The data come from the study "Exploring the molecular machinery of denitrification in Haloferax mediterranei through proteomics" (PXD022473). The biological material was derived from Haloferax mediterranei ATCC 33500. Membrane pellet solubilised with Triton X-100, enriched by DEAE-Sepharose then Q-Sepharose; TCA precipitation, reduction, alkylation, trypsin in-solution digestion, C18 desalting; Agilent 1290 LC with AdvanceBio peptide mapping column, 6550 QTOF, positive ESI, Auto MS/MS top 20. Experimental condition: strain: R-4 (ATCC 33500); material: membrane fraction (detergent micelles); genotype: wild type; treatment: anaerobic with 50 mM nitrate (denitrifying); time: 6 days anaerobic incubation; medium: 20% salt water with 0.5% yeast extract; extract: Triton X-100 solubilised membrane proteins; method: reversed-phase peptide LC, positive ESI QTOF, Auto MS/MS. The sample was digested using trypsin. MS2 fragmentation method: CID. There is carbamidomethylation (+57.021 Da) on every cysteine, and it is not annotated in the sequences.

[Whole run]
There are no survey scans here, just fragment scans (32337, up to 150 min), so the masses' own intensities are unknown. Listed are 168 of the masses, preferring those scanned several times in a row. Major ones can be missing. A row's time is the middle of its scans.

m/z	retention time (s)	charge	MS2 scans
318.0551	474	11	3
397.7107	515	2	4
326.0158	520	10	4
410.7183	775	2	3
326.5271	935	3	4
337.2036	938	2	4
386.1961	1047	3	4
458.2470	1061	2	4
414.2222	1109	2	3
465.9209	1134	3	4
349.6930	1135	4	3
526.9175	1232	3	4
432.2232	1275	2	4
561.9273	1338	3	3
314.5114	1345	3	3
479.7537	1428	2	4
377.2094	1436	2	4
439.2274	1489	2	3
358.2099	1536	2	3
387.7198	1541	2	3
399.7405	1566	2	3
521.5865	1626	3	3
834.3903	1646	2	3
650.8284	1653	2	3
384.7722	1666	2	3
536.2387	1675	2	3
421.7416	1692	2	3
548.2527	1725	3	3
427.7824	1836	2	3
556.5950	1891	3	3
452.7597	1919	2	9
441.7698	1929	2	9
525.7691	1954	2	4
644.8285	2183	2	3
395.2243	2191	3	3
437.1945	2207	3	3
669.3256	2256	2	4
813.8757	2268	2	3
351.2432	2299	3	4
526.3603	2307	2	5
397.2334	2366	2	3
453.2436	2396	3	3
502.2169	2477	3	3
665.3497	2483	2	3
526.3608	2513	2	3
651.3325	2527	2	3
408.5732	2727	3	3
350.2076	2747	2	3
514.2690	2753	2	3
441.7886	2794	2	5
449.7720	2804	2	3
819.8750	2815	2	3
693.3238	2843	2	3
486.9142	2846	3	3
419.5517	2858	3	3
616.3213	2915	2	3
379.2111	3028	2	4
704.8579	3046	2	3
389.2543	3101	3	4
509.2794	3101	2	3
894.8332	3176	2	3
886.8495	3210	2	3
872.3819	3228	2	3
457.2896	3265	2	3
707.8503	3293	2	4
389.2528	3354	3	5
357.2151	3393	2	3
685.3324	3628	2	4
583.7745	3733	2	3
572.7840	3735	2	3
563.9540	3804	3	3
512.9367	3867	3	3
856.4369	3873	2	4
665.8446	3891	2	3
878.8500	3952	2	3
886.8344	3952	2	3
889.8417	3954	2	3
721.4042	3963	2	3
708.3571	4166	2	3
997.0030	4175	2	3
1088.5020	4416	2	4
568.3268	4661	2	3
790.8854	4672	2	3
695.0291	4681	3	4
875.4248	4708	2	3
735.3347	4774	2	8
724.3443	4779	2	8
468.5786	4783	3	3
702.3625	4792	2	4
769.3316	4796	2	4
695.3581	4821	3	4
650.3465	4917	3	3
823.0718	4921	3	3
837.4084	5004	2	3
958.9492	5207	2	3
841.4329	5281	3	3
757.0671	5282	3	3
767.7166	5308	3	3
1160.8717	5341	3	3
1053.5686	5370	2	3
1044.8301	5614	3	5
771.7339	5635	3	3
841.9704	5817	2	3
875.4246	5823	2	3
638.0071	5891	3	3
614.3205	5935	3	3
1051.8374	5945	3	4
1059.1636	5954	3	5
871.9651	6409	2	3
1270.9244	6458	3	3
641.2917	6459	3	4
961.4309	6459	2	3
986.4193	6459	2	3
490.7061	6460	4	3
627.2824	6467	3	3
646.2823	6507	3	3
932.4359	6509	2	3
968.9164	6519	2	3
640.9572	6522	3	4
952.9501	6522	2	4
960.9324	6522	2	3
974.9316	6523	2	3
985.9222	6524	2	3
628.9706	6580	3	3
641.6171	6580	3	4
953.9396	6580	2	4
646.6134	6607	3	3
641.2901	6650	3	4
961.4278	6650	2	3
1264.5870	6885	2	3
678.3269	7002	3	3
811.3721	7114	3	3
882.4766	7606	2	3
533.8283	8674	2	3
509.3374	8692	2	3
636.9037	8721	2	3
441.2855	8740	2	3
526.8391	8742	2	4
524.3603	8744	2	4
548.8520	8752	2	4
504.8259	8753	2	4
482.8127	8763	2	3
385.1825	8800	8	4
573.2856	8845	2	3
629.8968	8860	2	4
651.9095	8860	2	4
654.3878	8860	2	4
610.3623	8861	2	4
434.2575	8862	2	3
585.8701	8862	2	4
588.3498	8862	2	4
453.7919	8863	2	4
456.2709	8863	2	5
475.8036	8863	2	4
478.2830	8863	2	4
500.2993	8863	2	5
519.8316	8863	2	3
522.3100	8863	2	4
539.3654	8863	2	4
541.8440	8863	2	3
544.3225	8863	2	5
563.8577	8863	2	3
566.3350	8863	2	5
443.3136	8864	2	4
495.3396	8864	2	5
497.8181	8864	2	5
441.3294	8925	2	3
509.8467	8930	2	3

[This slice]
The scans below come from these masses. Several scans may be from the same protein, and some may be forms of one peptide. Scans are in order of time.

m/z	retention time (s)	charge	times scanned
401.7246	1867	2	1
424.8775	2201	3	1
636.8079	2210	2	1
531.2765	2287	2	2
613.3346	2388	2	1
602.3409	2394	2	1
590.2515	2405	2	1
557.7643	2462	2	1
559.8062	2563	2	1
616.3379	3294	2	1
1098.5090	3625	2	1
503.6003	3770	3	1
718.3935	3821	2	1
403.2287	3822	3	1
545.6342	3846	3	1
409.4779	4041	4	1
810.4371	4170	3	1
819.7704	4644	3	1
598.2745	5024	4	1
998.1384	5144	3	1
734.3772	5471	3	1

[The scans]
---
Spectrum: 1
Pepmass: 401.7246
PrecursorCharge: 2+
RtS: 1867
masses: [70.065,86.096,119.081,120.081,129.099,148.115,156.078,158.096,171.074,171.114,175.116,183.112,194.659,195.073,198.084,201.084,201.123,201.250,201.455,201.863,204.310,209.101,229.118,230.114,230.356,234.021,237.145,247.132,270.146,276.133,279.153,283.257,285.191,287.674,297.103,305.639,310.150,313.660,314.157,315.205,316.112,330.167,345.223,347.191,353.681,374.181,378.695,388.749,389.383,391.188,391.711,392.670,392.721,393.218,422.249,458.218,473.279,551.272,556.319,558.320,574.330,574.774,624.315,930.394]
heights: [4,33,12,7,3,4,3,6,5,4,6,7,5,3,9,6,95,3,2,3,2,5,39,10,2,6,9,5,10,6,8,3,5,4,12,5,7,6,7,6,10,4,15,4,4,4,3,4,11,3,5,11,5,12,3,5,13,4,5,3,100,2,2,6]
Fragment assignments: y1 +R 175.12, y3 +GL 345.22, y4 +Q 473.28, y4(2+) 237.15, y5 +T 574.33, y5(2+) 287.67, b2 +DI 229.12, b3 +T 330.17, b4 +Q 458.22, y5-H2O 556.32, y5-NH3(2+) 279.15, a2 201.12, prec-H2O(2+) 392.72, prec-NH3(2+) 393.22, internal GL 171.11, internal TQ 230.11, imm(L/I) 86.10
Candidate: DITQGLR 0.85
Protein: UPF0145 protein HFX_1454 (HFX_1454, I3R4K2)

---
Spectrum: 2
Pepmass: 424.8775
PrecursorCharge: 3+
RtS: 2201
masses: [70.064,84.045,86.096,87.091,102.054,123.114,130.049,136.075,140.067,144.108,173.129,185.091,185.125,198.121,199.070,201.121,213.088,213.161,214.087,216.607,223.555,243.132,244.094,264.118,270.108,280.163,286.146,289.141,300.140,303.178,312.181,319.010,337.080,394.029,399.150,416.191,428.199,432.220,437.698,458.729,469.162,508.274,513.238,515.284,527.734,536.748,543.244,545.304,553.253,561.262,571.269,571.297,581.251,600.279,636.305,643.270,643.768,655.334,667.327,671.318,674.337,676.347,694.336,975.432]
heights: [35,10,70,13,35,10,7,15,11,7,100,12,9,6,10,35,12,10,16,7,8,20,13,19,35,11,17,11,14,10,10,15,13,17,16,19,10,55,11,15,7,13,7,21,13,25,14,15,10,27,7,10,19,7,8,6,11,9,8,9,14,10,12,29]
Fragment assignments: y2 +QR 303.18, y3 +E 432.22, y4 +E 561.26, y5 +L 674.34, y8 +DGE 975.43, y9(2+) +P 536.75, b2 +SL 201.12, y2-NH3 286.15, y4-H2O 543.24, y9-H2O(2+) 527.73, b3-H2O 280.16, b6-H2O 581.25, b7-H2O 694.34, a2 173.13, internal PD-CO 185.09, internal PD 213.09, internal EL 243.13, internal PDG 270.11, internal PDGE 399.15, imm(P) 70.06, imm(E-H2O) 84.05, imm(L/I) 86.10, imm(E) 102.05
Candidate: SLPDGELEEQR 0.90
Protein: Succinate dehydrogenase (sdhB, I3R8D6)

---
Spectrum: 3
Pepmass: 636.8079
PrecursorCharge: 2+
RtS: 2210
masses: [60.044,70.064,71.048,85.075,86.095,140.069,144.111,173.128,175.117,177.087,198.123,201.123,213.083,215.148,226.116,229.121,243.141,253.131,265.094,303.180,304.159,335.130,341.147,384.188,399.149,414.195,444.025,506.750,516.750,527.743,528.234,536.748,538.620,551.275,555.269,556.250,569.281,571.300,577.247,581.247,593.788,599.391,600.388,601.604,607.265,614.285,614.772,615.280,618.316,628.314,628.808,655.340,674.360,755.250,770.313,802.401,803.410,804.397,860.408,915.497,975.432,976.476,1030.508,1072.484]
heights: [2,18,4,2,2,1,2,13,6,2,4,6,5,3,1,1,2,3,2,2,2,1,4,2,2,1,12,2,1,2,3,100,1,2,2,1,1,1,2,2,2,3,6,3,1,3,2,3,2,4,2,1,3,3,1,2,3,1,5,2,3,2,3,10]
Same neutral mass as scan 2, at another charge and at about the same time. The peaks in common include scan 2's b2, y2, y8 and y9(2+).
Fragment assignments: y1 +R 175.12, y2 +Q 303.18, y7 860.41, y8 +D 975.43, y9 +P 1072.48, y9(2+) 536.75, b2 +SL 201.12, y9-H2O(2+) 527.74, y9-NH3(2+) 528.23, b6-H2O 581.25, a1 60.04, a2 173.13, internal PDGE 399.15, imm(P) 70.06, imm(L/I) 86.10
Candidate: SLPDGELEEQR 0.99
Protein: Succinate dehydrogenase (sdhB, I3R8D6)

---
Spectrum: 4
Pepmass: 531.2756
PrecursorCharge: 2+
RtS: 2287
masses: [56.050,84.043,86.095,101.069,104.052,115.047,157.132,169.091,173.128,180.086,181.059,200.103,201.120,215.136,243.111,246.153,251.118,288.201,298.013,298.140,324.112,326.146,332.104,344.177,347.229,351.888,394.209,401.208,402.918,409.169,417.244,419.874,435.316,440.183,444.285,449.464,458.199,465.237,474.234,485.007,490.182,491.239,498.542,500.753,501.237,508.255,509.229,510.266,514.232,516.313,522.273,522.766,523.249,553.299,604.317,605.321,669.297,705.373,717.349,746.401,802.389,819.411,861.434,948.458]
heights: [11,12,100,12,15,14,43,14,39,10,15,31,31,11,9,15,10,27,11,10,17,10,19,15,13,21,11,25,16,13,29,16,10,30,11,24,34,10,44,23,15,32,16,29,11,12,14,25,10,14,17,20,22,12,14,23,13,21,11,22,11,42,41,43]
Fragment assignments: y2 +LR 288.20, y3 +E 417.24, y4 +V 516.31, y6 +ET 746.40, y7 +D 861.43, y8 +S 948.46, b2 +LS 201.12, b3-H2O 298.14, a2 173.13, prec-H2O(2+) 522.27, prec-NH3(2+) 522.77, imm(E-H2O) 84.04, imm(L/I) 86.10
Candidate: LSDETVELR 0.99
Protein: Endonuclease (nuc, I3R4T8)

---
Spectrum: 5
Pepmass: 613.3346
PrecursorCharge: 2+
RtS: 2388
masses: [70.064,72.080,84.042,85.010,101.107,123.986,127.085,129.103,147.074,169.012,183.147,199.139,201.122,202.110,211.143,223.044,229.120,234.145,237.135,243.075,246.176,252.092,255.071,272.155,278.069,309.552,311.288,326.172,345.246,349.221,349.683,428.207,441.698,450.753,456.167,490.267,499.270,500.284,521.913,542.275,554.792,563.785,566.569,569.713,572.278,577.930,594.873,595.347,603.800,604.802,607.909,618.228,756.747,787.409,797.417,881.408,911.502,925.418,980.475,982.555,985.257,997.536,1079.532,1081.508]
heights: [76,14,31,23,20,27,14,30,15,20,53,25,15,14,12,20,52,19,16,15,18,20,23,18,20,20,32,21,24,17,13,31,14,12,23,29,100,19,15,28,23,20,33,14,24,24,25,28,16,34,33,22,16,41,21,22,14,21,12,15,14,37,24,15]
Fragment assignments: y2 +VK 246.18, y3 +V 345.25, y7 787.41, y8(2+) +L 450.75, y9 +P 997.54, y9(2+) 499.27, y10(2+) +E 563.79, b2 +VE 229.12, b3 +P 326.17, b8 881.41, b9 +V 980.48, b10 +V 1079.53, y9-H2O(2+) 490.27, y10-H2O(2+) 554.79, a2 201.12, imm(P) 70.06, imm(V) 72.08, imm(K) 101.11
Candidate: VEPLPHADVVK, carrying a sodium ion in place of a proton (+21.982 Da) at an undetermined site 0.90
Protein: Succinate dehydrogenase (sdhB, I3R8D6)

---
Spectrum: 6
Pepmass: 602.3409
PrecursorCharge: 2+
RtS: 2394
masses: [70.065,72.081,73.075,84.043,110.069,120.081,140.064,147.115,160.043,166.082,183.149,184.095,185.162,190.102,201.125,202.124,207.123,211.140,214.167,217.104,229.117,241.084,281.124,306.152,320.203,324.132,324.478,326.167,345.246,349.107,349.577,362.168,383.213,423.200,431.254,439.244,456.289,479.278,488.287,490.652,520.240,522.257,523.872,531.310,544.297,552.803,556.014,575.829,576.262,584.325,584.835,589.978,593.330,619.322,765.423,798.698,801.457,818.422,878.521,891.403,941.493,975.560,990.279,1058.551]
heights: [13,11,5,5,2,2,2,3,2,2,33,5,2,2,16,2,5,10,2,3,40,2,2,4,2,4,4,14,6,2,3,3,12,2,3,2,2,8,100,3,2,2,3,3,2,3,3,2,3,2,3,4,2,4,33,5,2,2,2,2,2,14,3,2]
Compared with scan 5, the neutral mass is about 21.99 Da lighter. The peaks in common include that scan's b2, b3 and y3. Moved by the same mass, divided by the ion's charge: scan 5's y7 to 765.42, y9 to 975.56, y9(2+) to 488.29, y10(2+) to 552.80.
Fragment assignments: y1 +K 147.12, y3 +VV 345.25, y5 +AD 531.31, y7 +PH 765.42, y7(2+) 383.21, y8 +L 878.52, y9 +P 975.56, y9(2+) 488.29, y10(2+) +E 552.80, b2 +VE 229.12, b3 +P 326.17, y9-H2O(2+) 479.28, y10-NH3(2+) 544.30, a2 201.13, prec-H2O(2+) 593.33, imm(P) 70.07, imm(V) 72.08, imm(E-H2O) 84.04, imm(H) 110.07
Candidate: VEPLPHADVVK 0.99
Protein: Succinate dehydrogenase (sdhB, I3R8D6)

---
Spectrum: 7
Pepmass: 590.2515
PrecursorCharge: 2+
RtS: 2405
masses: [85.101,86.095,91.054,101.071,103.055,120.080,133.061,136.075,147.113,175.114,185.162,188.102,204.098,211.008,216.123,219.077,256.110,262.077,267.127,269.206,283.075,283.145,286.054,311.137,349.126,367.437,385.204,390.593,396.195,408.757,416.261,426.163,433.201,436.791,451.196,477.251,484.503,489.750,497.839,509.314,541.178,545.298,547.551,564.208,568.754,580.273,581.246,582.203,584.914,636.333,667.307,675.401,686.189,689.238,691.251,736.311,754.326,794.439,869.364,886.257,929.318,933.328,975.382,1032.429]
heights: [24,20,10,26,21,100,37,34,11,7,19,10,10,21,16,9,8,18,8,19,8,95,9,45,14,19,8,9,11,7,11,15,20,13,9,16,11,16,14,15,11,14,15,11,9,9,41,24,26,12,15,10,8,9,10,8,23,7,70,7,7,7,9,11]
Fragment assignments: y3 +EER 433.20, y4 +F 580.27, y5 +S 667.31, y6 +S 754.33, y7 +D 869.36, y8 +Y 1032.43, b2 +FY 311.14, b3 +D 426.16, y6-H2O 736.31, a2 283.15, prec-H2O(2+) 581.25, imm(F) 120.08, imm(Y) 136.08
Candidate: FYDSSFEER 0.99
Protein: Endonuclease (nuc, I3R4T8)

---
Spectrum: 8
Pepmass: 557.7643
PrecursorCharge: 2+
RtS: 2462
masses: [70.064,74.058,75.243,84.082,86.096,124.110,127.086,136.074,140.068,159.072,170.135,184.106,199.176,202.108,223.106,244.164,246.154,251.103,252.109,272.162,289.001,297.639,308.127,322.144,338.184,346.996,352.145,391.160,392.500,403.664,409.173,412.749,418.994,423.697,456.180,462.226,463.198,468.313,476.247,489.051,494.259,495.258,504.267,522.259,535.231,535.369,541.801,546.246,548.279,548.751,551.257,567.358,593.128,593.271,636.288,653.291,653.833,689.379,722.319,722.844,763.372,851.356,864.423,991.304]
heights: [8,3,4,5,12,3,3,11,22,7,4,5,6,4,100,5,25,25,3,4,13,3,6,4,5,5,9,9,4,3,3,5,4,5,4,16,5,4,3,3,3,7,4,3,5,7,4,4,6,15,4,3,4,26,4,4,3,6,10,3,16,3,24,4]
Fragment assignments: y2 +AR 246.15, y4 +TD 462.23, y5 +M 593.27, y7 +GL 763.37, y8 +T 864.42, b2 +SY 251.10, b3 +T 352.15, b4 +G 409.17, b5 +L 522.26, b6 +M 653.29, b4-H2O 391.16, b8-H2O 851.36, a2 223.11, a5 494.26, prec-H2O(2+) 548.75, internal TGL 272.16, imm(L/I) 86.10, imm(Y) 136.07
Candidate: SYTGLMTDAR 0.99
Protein: UPF0145 protein HFX_1454 (HFX_1454, I3R4K2)

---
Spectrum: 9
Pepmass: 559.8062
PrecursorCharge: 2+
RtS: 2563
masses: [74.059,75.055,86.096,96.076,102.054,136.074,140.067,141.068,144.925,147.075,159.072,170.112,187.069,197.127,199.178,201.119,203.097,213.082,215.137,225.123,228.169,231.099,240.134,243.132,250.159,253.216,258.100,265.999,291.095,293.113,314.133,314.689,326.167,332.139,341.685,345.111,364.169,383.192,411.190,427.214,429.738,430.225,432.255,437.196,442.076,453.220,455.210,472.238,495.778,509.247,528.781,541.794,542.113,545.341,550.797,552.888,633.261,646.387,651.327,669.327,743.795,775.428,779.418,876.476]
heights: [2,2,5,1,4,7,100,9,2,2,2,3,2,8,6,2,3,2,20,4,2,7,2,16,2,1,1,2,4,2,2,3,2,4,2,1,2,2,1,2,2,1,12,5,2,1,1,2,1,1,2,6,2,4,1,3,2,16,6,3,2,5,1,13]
Fragment assignments: y4 432.26, y5 +L 545.34, y6 +T 646.39, y7 +E 775.43, y8 +T 876.48, b2 +EI 243.13, y6-H2O(2+) 314.69, y8-H2O(2+) 429.74, y8-NH3(2+) 430.23, b2-H2O 225.12, b3-H2O 326.17, b4-H2O 455.21, a1 102.05, a2 215.14, prec-H2O(2+) 550.80, imm(T) 74.06, imm(L/I) 86.10
Candidate: EITETLGTVR 0.99
Protein: UPF0145 protein HFX_1454 (HFX_1454, I3R4K2)

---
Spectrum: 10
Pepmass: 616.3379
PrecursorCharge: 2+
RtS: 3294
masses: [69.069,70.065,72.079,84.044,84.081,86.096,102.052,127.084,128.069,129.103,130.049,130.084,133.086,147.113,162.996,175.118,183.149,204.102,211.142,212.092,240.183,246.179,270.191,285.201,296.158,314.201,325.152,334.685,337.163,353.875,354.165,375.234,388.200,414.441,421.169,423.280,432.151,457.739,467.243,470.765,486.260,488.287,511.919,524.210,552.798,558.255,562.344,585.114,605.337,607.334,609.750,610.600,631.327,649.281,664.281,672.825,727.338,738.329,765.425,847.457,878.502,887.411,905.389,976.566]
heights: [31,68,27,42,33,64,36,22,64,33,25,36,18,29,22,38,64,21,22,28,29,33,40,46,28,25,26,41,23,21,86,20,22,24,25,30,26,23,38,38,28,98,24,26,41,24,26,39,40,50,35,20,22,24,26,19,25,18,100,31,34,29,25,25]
Against scan 6, the neutral mass is about 27.99 Da heavier. Recurring here: that scan's y1, y7, y8, y9(2+) and y10(2+). Moved by the same mass: scan 6's b3 to 354.17.
Fragment assignments: y1 +K 147.11, y2 +V 246.18, y6(2+) 334.69, y7 +P 765.43, y8 +L 878.50, y9(2+) +P 488.29, y10(2+) +E 552.80, b1 +[+27.9949]-V 128.07, b3 +EP 354.17, b4 +L 467.24, b8 887.41, y1-H2O 129.10, y1-NH3 130.08, prec-H2O(2+) 607.33, imm(P) 70.07, imm(V) 72.08, imm(E-H2O) 84.04, imm(K-NH3) 84.08, imm(L/I) 86.10
Candidate: [+27.9949]-VEPLPHADVVK 0.90
Protein: Succinate dehydrogenase (sdhB, I3R8D6)

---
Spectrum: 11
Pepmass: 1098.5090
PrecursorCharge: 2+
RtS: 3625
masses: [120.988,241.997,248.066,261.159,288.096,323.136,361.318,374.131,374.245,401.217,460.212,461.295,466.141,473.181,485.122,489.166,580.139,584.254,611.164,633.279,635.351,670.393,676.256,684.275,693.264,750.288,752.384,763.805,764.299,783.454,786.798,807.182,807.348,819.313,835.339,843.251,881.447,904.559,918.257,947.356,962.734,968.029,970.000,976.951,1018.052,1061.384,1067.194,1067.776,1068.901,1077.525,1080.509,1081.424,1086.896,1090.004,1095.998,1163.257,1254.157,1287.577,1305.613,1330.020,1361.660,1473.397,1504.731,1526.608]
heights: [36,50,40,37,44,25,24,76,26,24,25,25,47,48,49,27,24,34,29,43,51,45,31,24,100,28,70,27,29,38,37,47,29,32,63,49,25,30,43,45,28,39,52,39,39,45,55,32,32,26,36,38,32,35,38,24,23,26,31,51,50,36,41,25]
Fragment assignments: y2 +NK 261.16, y3 +I 374.25, y7 670.39, y13 1361.66, y15(2+) +AA 752.38, b4 466.14, b6 +NI 693.26, b7 +A 764.30, b8 +A 835.34, b14 1526.61, b3-H2O 288.10, b6-NH3 676.26, a8 807.35, prec-NH3(2+) 1090.00
Candidate: MSSCNIAAGDNEYLGPAAINK 0.70
Protein: Succinate dehydrogenase (sdhB, I3R8D6), if the peptide is right

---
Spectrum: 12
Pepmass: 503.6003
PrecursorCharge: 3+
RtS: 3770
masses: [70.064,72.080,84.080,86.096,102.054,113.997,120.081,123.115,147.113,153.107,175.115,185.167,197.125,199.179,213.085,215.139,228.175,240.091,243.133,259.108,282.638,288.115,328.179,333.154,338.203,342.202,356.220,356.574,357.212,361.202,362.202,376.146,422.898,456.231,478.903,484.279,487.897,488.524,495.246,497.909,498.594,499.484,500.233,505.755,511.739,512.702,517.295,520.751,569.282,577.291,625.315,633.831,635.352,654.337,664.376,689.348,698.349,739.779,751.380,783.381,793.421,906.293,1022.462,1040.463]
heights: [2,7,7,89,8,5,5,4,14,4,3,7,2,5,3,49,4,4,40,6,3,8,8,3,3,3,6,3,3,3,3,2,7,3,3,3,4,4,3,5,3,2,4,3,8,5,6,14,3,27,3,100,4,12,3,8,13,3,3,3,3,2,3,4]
Fragment assignments: y2 +WR 361.20, y4 +GV 517.30, y5 +H 654.34, y6 +E 783.38, y7(2+) +Q 456.23, y8(2+) +E 520.75, y9(2+) +L 577.29, y10(2+) +I 633.83, y11(2+) +E 698.35, b2 +LE 243.13, b3 +I 356.22, y8-H2O 1022.46, y8-H2O(2+) 511.74, y10-NH3(2+) 625.32, y11-H2O(2+) 689.35, b3-H2O 338.20, a2 215.14, internal ILEQ 484.28, internal LEQE 500.23, imm(V) 72.08, imm(L/I) 86.10, imm(E) 102.05
Candidate: LEILEQEHGVWR 0.99
Protein: Succinate dehydrogenase (sdhB, I3R8D6)

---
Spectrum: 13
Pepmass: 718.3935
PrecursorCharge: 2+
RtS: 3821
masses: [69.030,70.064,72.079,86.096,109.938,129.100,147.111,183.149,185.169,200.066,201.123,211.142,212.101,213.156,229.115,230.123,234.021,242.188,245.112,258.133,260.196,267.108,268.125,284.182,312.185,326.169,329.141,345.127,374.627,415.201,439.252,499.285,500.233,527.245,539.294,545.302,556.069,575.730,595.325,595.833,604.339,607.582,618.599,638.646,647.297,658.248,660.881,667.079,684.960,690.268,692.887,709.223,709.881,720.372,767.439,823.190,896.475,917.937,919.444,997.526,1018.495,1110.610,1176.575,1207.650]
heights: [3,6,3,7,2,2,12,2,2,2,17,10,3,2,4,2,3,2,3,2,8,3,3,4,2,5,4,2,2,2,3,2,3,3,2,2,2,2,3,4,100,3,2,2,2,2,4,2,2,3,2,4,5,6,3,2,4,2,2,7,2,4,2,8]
Fragment assignments: y1 +K 147.11, y2 +L 260.20, y6 767.44, y7 +E 896.48, y8 +T 997.53, y9 +L 1110.61, y10 +P 1207.65, y10(2+) 604.34, y11(2+) +I 660.88, b2 +DI 229.12, b3 +P 326.17, b4 +L 439.25, b10 1176.58, y1-H2O 129.10, y4-H2O 499.29, y10-H2O(2+) 595.33, y10-NH3(2+) 595.83, a2 201.12, prec-NH3(2+) 709.88, internal IP-CO 183.15, internal IP 211.14, internal EH 267.11, imm(P) 70.06, imm(L/I) 86.10
Candidate: DIPLTEHIQELK 0.99
Protein: Succinate dehydrogenase (sdhB, I3R8D6)

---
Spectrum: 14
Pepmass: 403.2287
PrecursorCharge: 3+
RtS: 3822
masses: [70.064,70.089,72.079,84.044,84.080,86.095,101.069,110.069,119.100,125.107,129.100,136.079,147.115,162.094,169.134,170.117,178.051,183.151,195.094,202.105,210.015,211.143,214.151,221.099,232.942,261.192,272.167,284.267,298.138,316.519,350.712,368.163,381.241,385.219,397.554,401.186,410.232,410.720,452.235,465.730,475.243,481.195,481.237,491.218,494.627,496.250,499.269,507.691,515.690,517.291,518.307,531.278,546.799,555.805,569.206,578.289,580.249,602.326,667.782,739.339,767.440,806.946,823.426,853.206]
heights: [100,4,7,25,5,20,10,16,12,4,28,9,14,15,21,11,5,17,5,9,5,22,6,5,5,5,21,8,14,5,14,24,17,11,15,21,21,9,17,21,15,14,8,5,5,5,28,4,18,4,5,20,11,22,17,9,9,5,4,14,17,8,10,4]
Against scan 13, this peptide measures about 228.11 Da lighter. The peaks in common include scan 13's y1 and y6. Shifted by that mass: scan 13's b4 to 211.14 (b2 here).
Fragment assignments: y1 +K 147.12, y4 +QEL 517.29, y6 +HI 767.44, y8(2+) +TE 499.27, y9(2+) +L 555.81, b2 +PL 211.14, b5 +TEH 578.29, b9(2+) 531.28, y1-H2O 129.10, y9-H2O(2+) 546.80, b8-H2O(2+) 465.73, a2 183.15, prec-NH3(3+) 397.55, internal LTEH 481.24, imm(P) 70.06, imm(E-H2O) 84.04, imm(K-NH3) 84.08, imm(L/I) 86.10, imm(Q) 101.07, imm(H) 110.07
Candidate: PLTEHIQELK 0.95
Protein: Succinate dehydrogenase (sdhB, I3R8D6)

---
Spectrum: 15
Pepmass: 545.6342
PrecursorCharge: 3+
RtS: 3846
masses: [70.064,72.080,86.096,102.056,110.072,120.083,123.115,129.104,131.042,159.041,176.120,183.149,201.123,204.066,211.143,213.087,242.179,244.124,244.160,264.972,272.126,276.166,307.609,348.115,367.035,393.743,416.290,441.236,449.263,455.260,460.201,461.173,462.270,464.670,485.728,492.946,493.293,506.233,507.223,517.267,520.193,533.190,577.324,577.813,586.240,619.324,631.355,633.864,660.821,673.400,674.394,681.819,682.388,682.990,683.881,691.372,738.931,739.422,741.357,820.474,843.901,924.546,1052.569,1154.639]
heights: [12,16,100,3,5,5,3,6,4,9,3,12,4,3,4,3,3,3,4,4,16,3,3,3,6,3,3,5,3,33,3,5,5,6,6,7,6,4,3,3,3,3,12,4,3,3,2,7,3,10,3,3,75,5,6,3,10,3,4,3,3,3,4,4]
Fragment assignments: y3 +LKR 416.29, y5 +QE 673.40, y6(2+) +I 393.74, y7(2+) +H 462.27, y8 +E 1052.57, y9(2+) +T 577.32, y10(2+) +L 633.86, y11(2+) +P 682.39, y11(3+) 455.26, y12(2+) +I 738.93, b1 +[+43.0058]-D 159.04, b2 +I 272.13, a2 244.12, internal IP-CO 183.15, internal IP 211.14, internal PLTE 441.24, imm(P) 70.06, imm(L/I) 86.10, imm(E) 102.06, imm(H) 110.07
Candidate: [+43.0058]-DIPLTEHIQELKR 0.85
Protein: Succinate dehydrogenase (sdhB, I3R8D6)

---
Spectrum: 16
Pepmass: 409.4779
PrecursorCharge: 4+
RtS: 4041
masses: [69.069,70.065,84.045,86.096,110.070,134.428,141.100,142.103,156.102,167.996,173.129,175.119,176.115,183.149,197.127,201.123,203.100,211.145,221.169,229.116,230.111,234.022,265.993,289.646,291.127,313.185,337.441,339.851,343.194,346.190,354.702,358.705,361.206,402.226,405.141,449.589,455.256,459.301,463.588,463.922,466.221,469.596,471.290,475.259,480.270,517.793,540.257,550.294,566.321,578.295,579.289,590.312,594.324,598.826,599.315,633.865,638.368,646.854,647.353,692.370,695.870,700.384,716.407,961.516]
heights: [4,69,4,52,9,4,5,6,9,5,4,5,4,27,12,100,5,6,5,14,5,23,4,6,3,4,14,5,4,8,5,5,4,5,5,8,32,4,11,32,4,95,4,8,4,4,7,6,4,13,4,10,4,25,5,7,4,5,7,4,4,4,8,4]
Fragment assignments: no assignments
Candidate: unidentified

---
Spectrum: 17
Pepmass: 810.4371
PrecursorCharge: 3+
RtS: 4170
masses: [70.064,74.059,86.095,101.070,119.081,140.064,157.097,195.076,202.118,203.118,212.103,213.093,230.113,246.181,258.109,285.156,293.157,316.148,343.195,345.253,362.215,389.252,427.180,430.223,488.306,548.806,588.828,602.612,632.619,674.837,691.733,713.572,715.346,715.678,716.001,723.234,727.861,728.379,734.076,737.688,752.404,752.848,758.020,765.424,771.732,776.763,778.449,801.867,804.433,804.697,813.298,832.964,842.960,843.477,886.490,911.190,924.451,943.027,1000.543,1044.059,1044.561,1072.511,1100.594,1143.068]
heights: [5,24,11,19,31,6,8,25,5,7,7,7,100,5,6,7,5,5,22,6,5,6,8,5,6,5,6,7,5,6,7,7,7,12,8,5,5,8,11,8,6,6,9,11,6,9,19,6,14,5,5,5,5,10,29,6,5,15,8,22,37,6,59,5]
Fragment assignments: y1(2+) +K 74.06, y2 +V 246.18, y3 +V 345.25, y7 765.42, y14(2+) 778.45, y15(2+) +E 842.96, y16(2+) +S 886.49, y17(2+) +L 943.03, y18(2+) +D 1000.54, y19(2+) +S 1044.06, y20(2+) +L 1100.59, b2 +TQ 230.11, b3 +L 343.20, b4 +S 430.22, b2-H2O 212.10, a2 202.12, prec-H2O(3+) 804.43, internal LSD 316.15, imm(P) 70.06, imm(L/I) 86.10, imm(Q) 101.07, y19(2+)+i 1044.56
Candidate: TQLSDLSEPVRVEPLPHADVVK 0.99
Protein: Succinate dehydrogenase (sdhB, I3R8D6)

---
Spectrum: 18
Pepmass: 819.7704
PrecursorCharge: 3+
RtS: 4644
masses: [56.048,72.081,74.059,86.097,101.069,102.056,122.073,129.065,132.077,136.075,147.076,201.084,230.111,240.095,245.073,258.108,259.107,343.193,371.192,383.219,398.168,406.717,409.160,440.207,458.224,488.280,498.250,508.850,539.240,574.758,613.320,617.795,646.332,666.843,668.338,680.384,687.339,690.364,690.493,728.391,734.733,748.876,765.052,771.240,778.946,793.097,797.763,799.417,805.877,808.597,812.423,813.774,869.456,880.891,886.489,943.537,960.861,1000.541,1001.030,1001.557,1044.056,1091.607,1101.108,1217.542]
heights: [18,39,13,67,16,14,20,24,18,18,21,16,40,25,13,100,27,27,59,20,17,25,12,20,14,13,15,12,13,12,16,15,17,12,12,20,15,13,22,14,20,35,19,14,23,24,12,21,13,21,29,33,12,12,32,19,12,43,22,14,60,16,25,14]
Fragment assignments: y1(2+) +K 74.06, y7(2+) 383.22, y9(2+) +PL 488.28, y12(2+) +RVE 680.38, y16(2+) 886.49, y18(2+) +DL 1000.54, y19(2+) +S 1044.06, b2 +[+27.9949]-TQ 258.11, b3 +L 371.19, b4 +S 458.22, y20-H2O(2+) 1091.61, b2-H2O 240.10, b4-H2O 440.21, a1 102.06, a2 230.11, a3 343.19, prec-H2O(3+) 813.77, imm(V) 72.08, imm(L/I) 86.10, imm(Q) 101.07
Candidate: [+27.9949]-TQLSDLSEPVRVEPLPHADVVK 0.40
Protein: Succinate dehydrogenase (sdhB, I3R8D6), if the peptide is right

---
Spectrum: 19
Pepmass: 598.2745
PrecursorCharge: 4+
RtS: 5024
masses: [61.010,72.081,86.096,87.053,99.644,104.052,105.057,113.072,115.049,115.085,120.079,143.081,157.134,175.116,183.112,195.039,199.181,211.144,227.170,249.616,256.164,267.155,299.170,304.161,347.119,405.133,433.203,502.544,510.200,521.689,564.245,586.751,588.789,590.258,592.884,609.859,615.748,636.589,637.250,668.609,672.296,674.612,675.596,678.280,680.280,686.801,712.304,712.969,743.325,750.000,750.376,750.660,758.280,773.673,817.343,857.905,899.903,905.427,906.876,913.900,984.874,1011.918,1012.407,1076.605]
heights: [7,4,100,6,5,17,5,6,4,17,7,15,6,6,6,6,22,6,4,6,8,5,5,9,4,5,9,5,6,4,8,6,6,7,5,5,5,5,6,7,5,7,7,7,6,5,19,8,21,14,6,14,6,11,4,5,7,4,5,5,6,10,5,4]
Fragment assignments: no assignments
Candidate: unassigned

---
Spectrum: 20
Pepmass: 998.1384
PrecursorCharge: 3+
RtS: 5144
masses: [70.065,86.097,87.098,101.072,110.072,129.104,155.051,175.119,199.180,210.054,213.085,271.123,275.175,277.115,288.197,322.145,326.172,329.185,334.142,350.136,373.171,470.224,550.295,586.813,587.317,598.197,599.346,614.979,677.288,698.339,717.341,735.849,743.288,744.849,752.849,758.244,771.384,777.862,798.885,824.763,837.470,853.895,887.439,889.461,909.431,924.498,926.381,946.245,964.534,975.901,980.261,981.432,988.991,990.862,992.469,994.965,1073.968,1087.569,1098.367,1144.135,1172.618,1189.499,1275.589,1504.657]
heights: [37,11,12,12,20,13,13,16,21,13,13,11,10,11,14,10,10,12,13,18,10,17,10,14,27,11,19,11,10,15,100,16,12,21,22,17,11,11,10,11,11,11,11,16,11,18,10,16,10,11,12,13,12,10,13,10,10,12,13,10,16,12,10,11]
Fragment assignments: y3 +AGK 275.18, y7 717.34, y9 +GI 887.44, y14 1504.66, y14(2+) 752.85, b6 599.35, b9 +PEV 924.50, b10 +Y 1087.57, y1-H2O 129.10, y4-NH3 373.17, y12-NH3 1275.59, a2 199.18, prec-NH3(3+) 992.47, internal PEV 326.17, internal FEG 334.14, internal YGE 350.14, imm(P) 70.07, imm(L/I) 86.10
Candidate: LLGVDTPEVYGENTPDEFEGIPETDAGK 0.90
Protein: Endonuclease (nuc, I3R4T8)

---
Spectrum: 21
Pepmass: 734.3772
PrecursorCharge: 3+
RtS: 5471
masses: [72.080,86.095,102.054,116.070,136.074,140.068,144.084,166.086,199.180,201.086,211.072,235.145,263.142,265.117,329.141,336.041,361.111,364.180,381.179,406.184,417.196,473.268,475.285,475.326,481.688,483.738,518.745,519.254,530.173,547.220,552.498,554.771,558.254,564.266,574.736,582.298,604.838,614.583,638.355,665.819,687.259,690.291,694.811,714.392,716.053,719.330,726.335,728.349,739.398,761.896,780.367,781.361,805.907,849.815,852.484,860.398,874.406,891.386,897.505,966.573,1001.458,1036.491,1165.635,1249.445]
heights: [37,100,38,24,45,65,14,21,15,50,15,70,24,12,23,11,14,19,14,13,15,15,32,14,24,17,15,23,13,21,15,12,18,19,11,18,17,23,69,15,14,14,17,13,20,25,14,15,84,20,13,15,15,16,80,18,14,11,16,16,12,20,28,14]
Fragment assignments: y5 475.29, y6 +Y 638.36, y7 +T 739.40, y8 +L 852.48, y11 +AEI 1165.64, y15(2+) 761.90, b2 +YV 263.14, b3 +T 364.18, b7 780.37, b10 +QGA 1036.49, a2 235.15, internal AE 201.09, internal TY 265.12, internal VTSE 417.20, imm(V) 72.08, imm(L/I) 86.10, imm(E) 102.05, imm(Y) 136.07
Candidate: YVTSEVTQGAAEILTYGTAVK 0.90
Protein: UPF0145 protein HFX_1454 (HFX_1454, I3R4K2)

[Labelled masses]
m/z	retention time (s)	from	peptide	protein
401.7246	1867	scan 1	DITQGLR	UPF0145 protein HFX_1454 (I3R4K2)
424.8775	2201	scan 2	SLPDGELEEQR	sdhB
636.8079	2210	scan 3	SLPDGELEEQR	sdhB
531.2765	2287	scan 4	LSDETVELR	nuc
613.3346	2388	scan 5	VEPLPHADVVK and a sodium ion in place of a proton (+21.982 Da), position not fixed by the fragments	sdhB
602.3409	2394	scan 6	VEPLPHADVVK	sdhB
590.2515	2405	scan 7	FYDSSFEER	nuc
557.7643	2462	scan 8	SYTGLMTDAR	UPF0145 protein HFX_1454 (I3R4K2)
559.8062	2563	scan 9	EITETLGTVR	UPF0145 protein HFX_1454 (I3R4K2)
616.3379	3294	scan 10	[+27.9949]-VEPLPHADVVK	sdhB
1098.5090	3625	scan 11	MSSCNIAAGDNEYLGPAAINK (uncertain)	sdhB, if the peptide is right
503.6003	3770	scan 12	LEILEQEHGVWR	sdhB
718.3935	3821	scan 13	DIPLTEHIQELK	sdhB
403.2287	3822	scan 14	PLTEHIQELK	sdhB
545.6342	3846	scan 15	[+43.0058]-DIPLTEHIQELKR	sdhB
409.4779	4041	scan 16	unknown	-
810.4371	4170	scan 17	TQLSDLSEPVRVEPLPHADVVK	sdhB
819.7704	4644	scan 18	[+27.9949]-TQLSDLSEPVRVEPLPHADVVK (only a guess)	sdhB, if the peptide is right
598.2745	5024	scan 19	unknown	-
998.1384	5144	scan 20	LLGVDTPEVYGENTPDEFEGIPETDAGK	nuc
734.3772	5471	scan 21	YVTSEVTQGAAEILTYGTAVK	UPF0145 protein HFX_1454 (I3R4K2)

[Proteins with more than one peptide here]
- Scans 1, 8, 9 and 21: 4 peptides of UPF0145 protein HFX_1454 (HFX_1454, I3R4K2). These scans cover residues 13-22, 34-40, 49-58 and 82-102 of its 108 residues.
- Scans 2, 3, 5, 6, 10, 12, 13, 14, 15 and 17: 7 peptides of Succinate dehydrogenase (sdhB, I3R8D6). These scans cover residues 130-151, 175-185, 246-257 and 271-283 of its 293 residues. Scans 11 and 18 may belong here too.
- Scans 4, 7 and 20: 3 peptides of Endonuclease (nuc, I3R4T8). These scans cover residues 90-117, 135-143 and 180-188 of its 332 residues.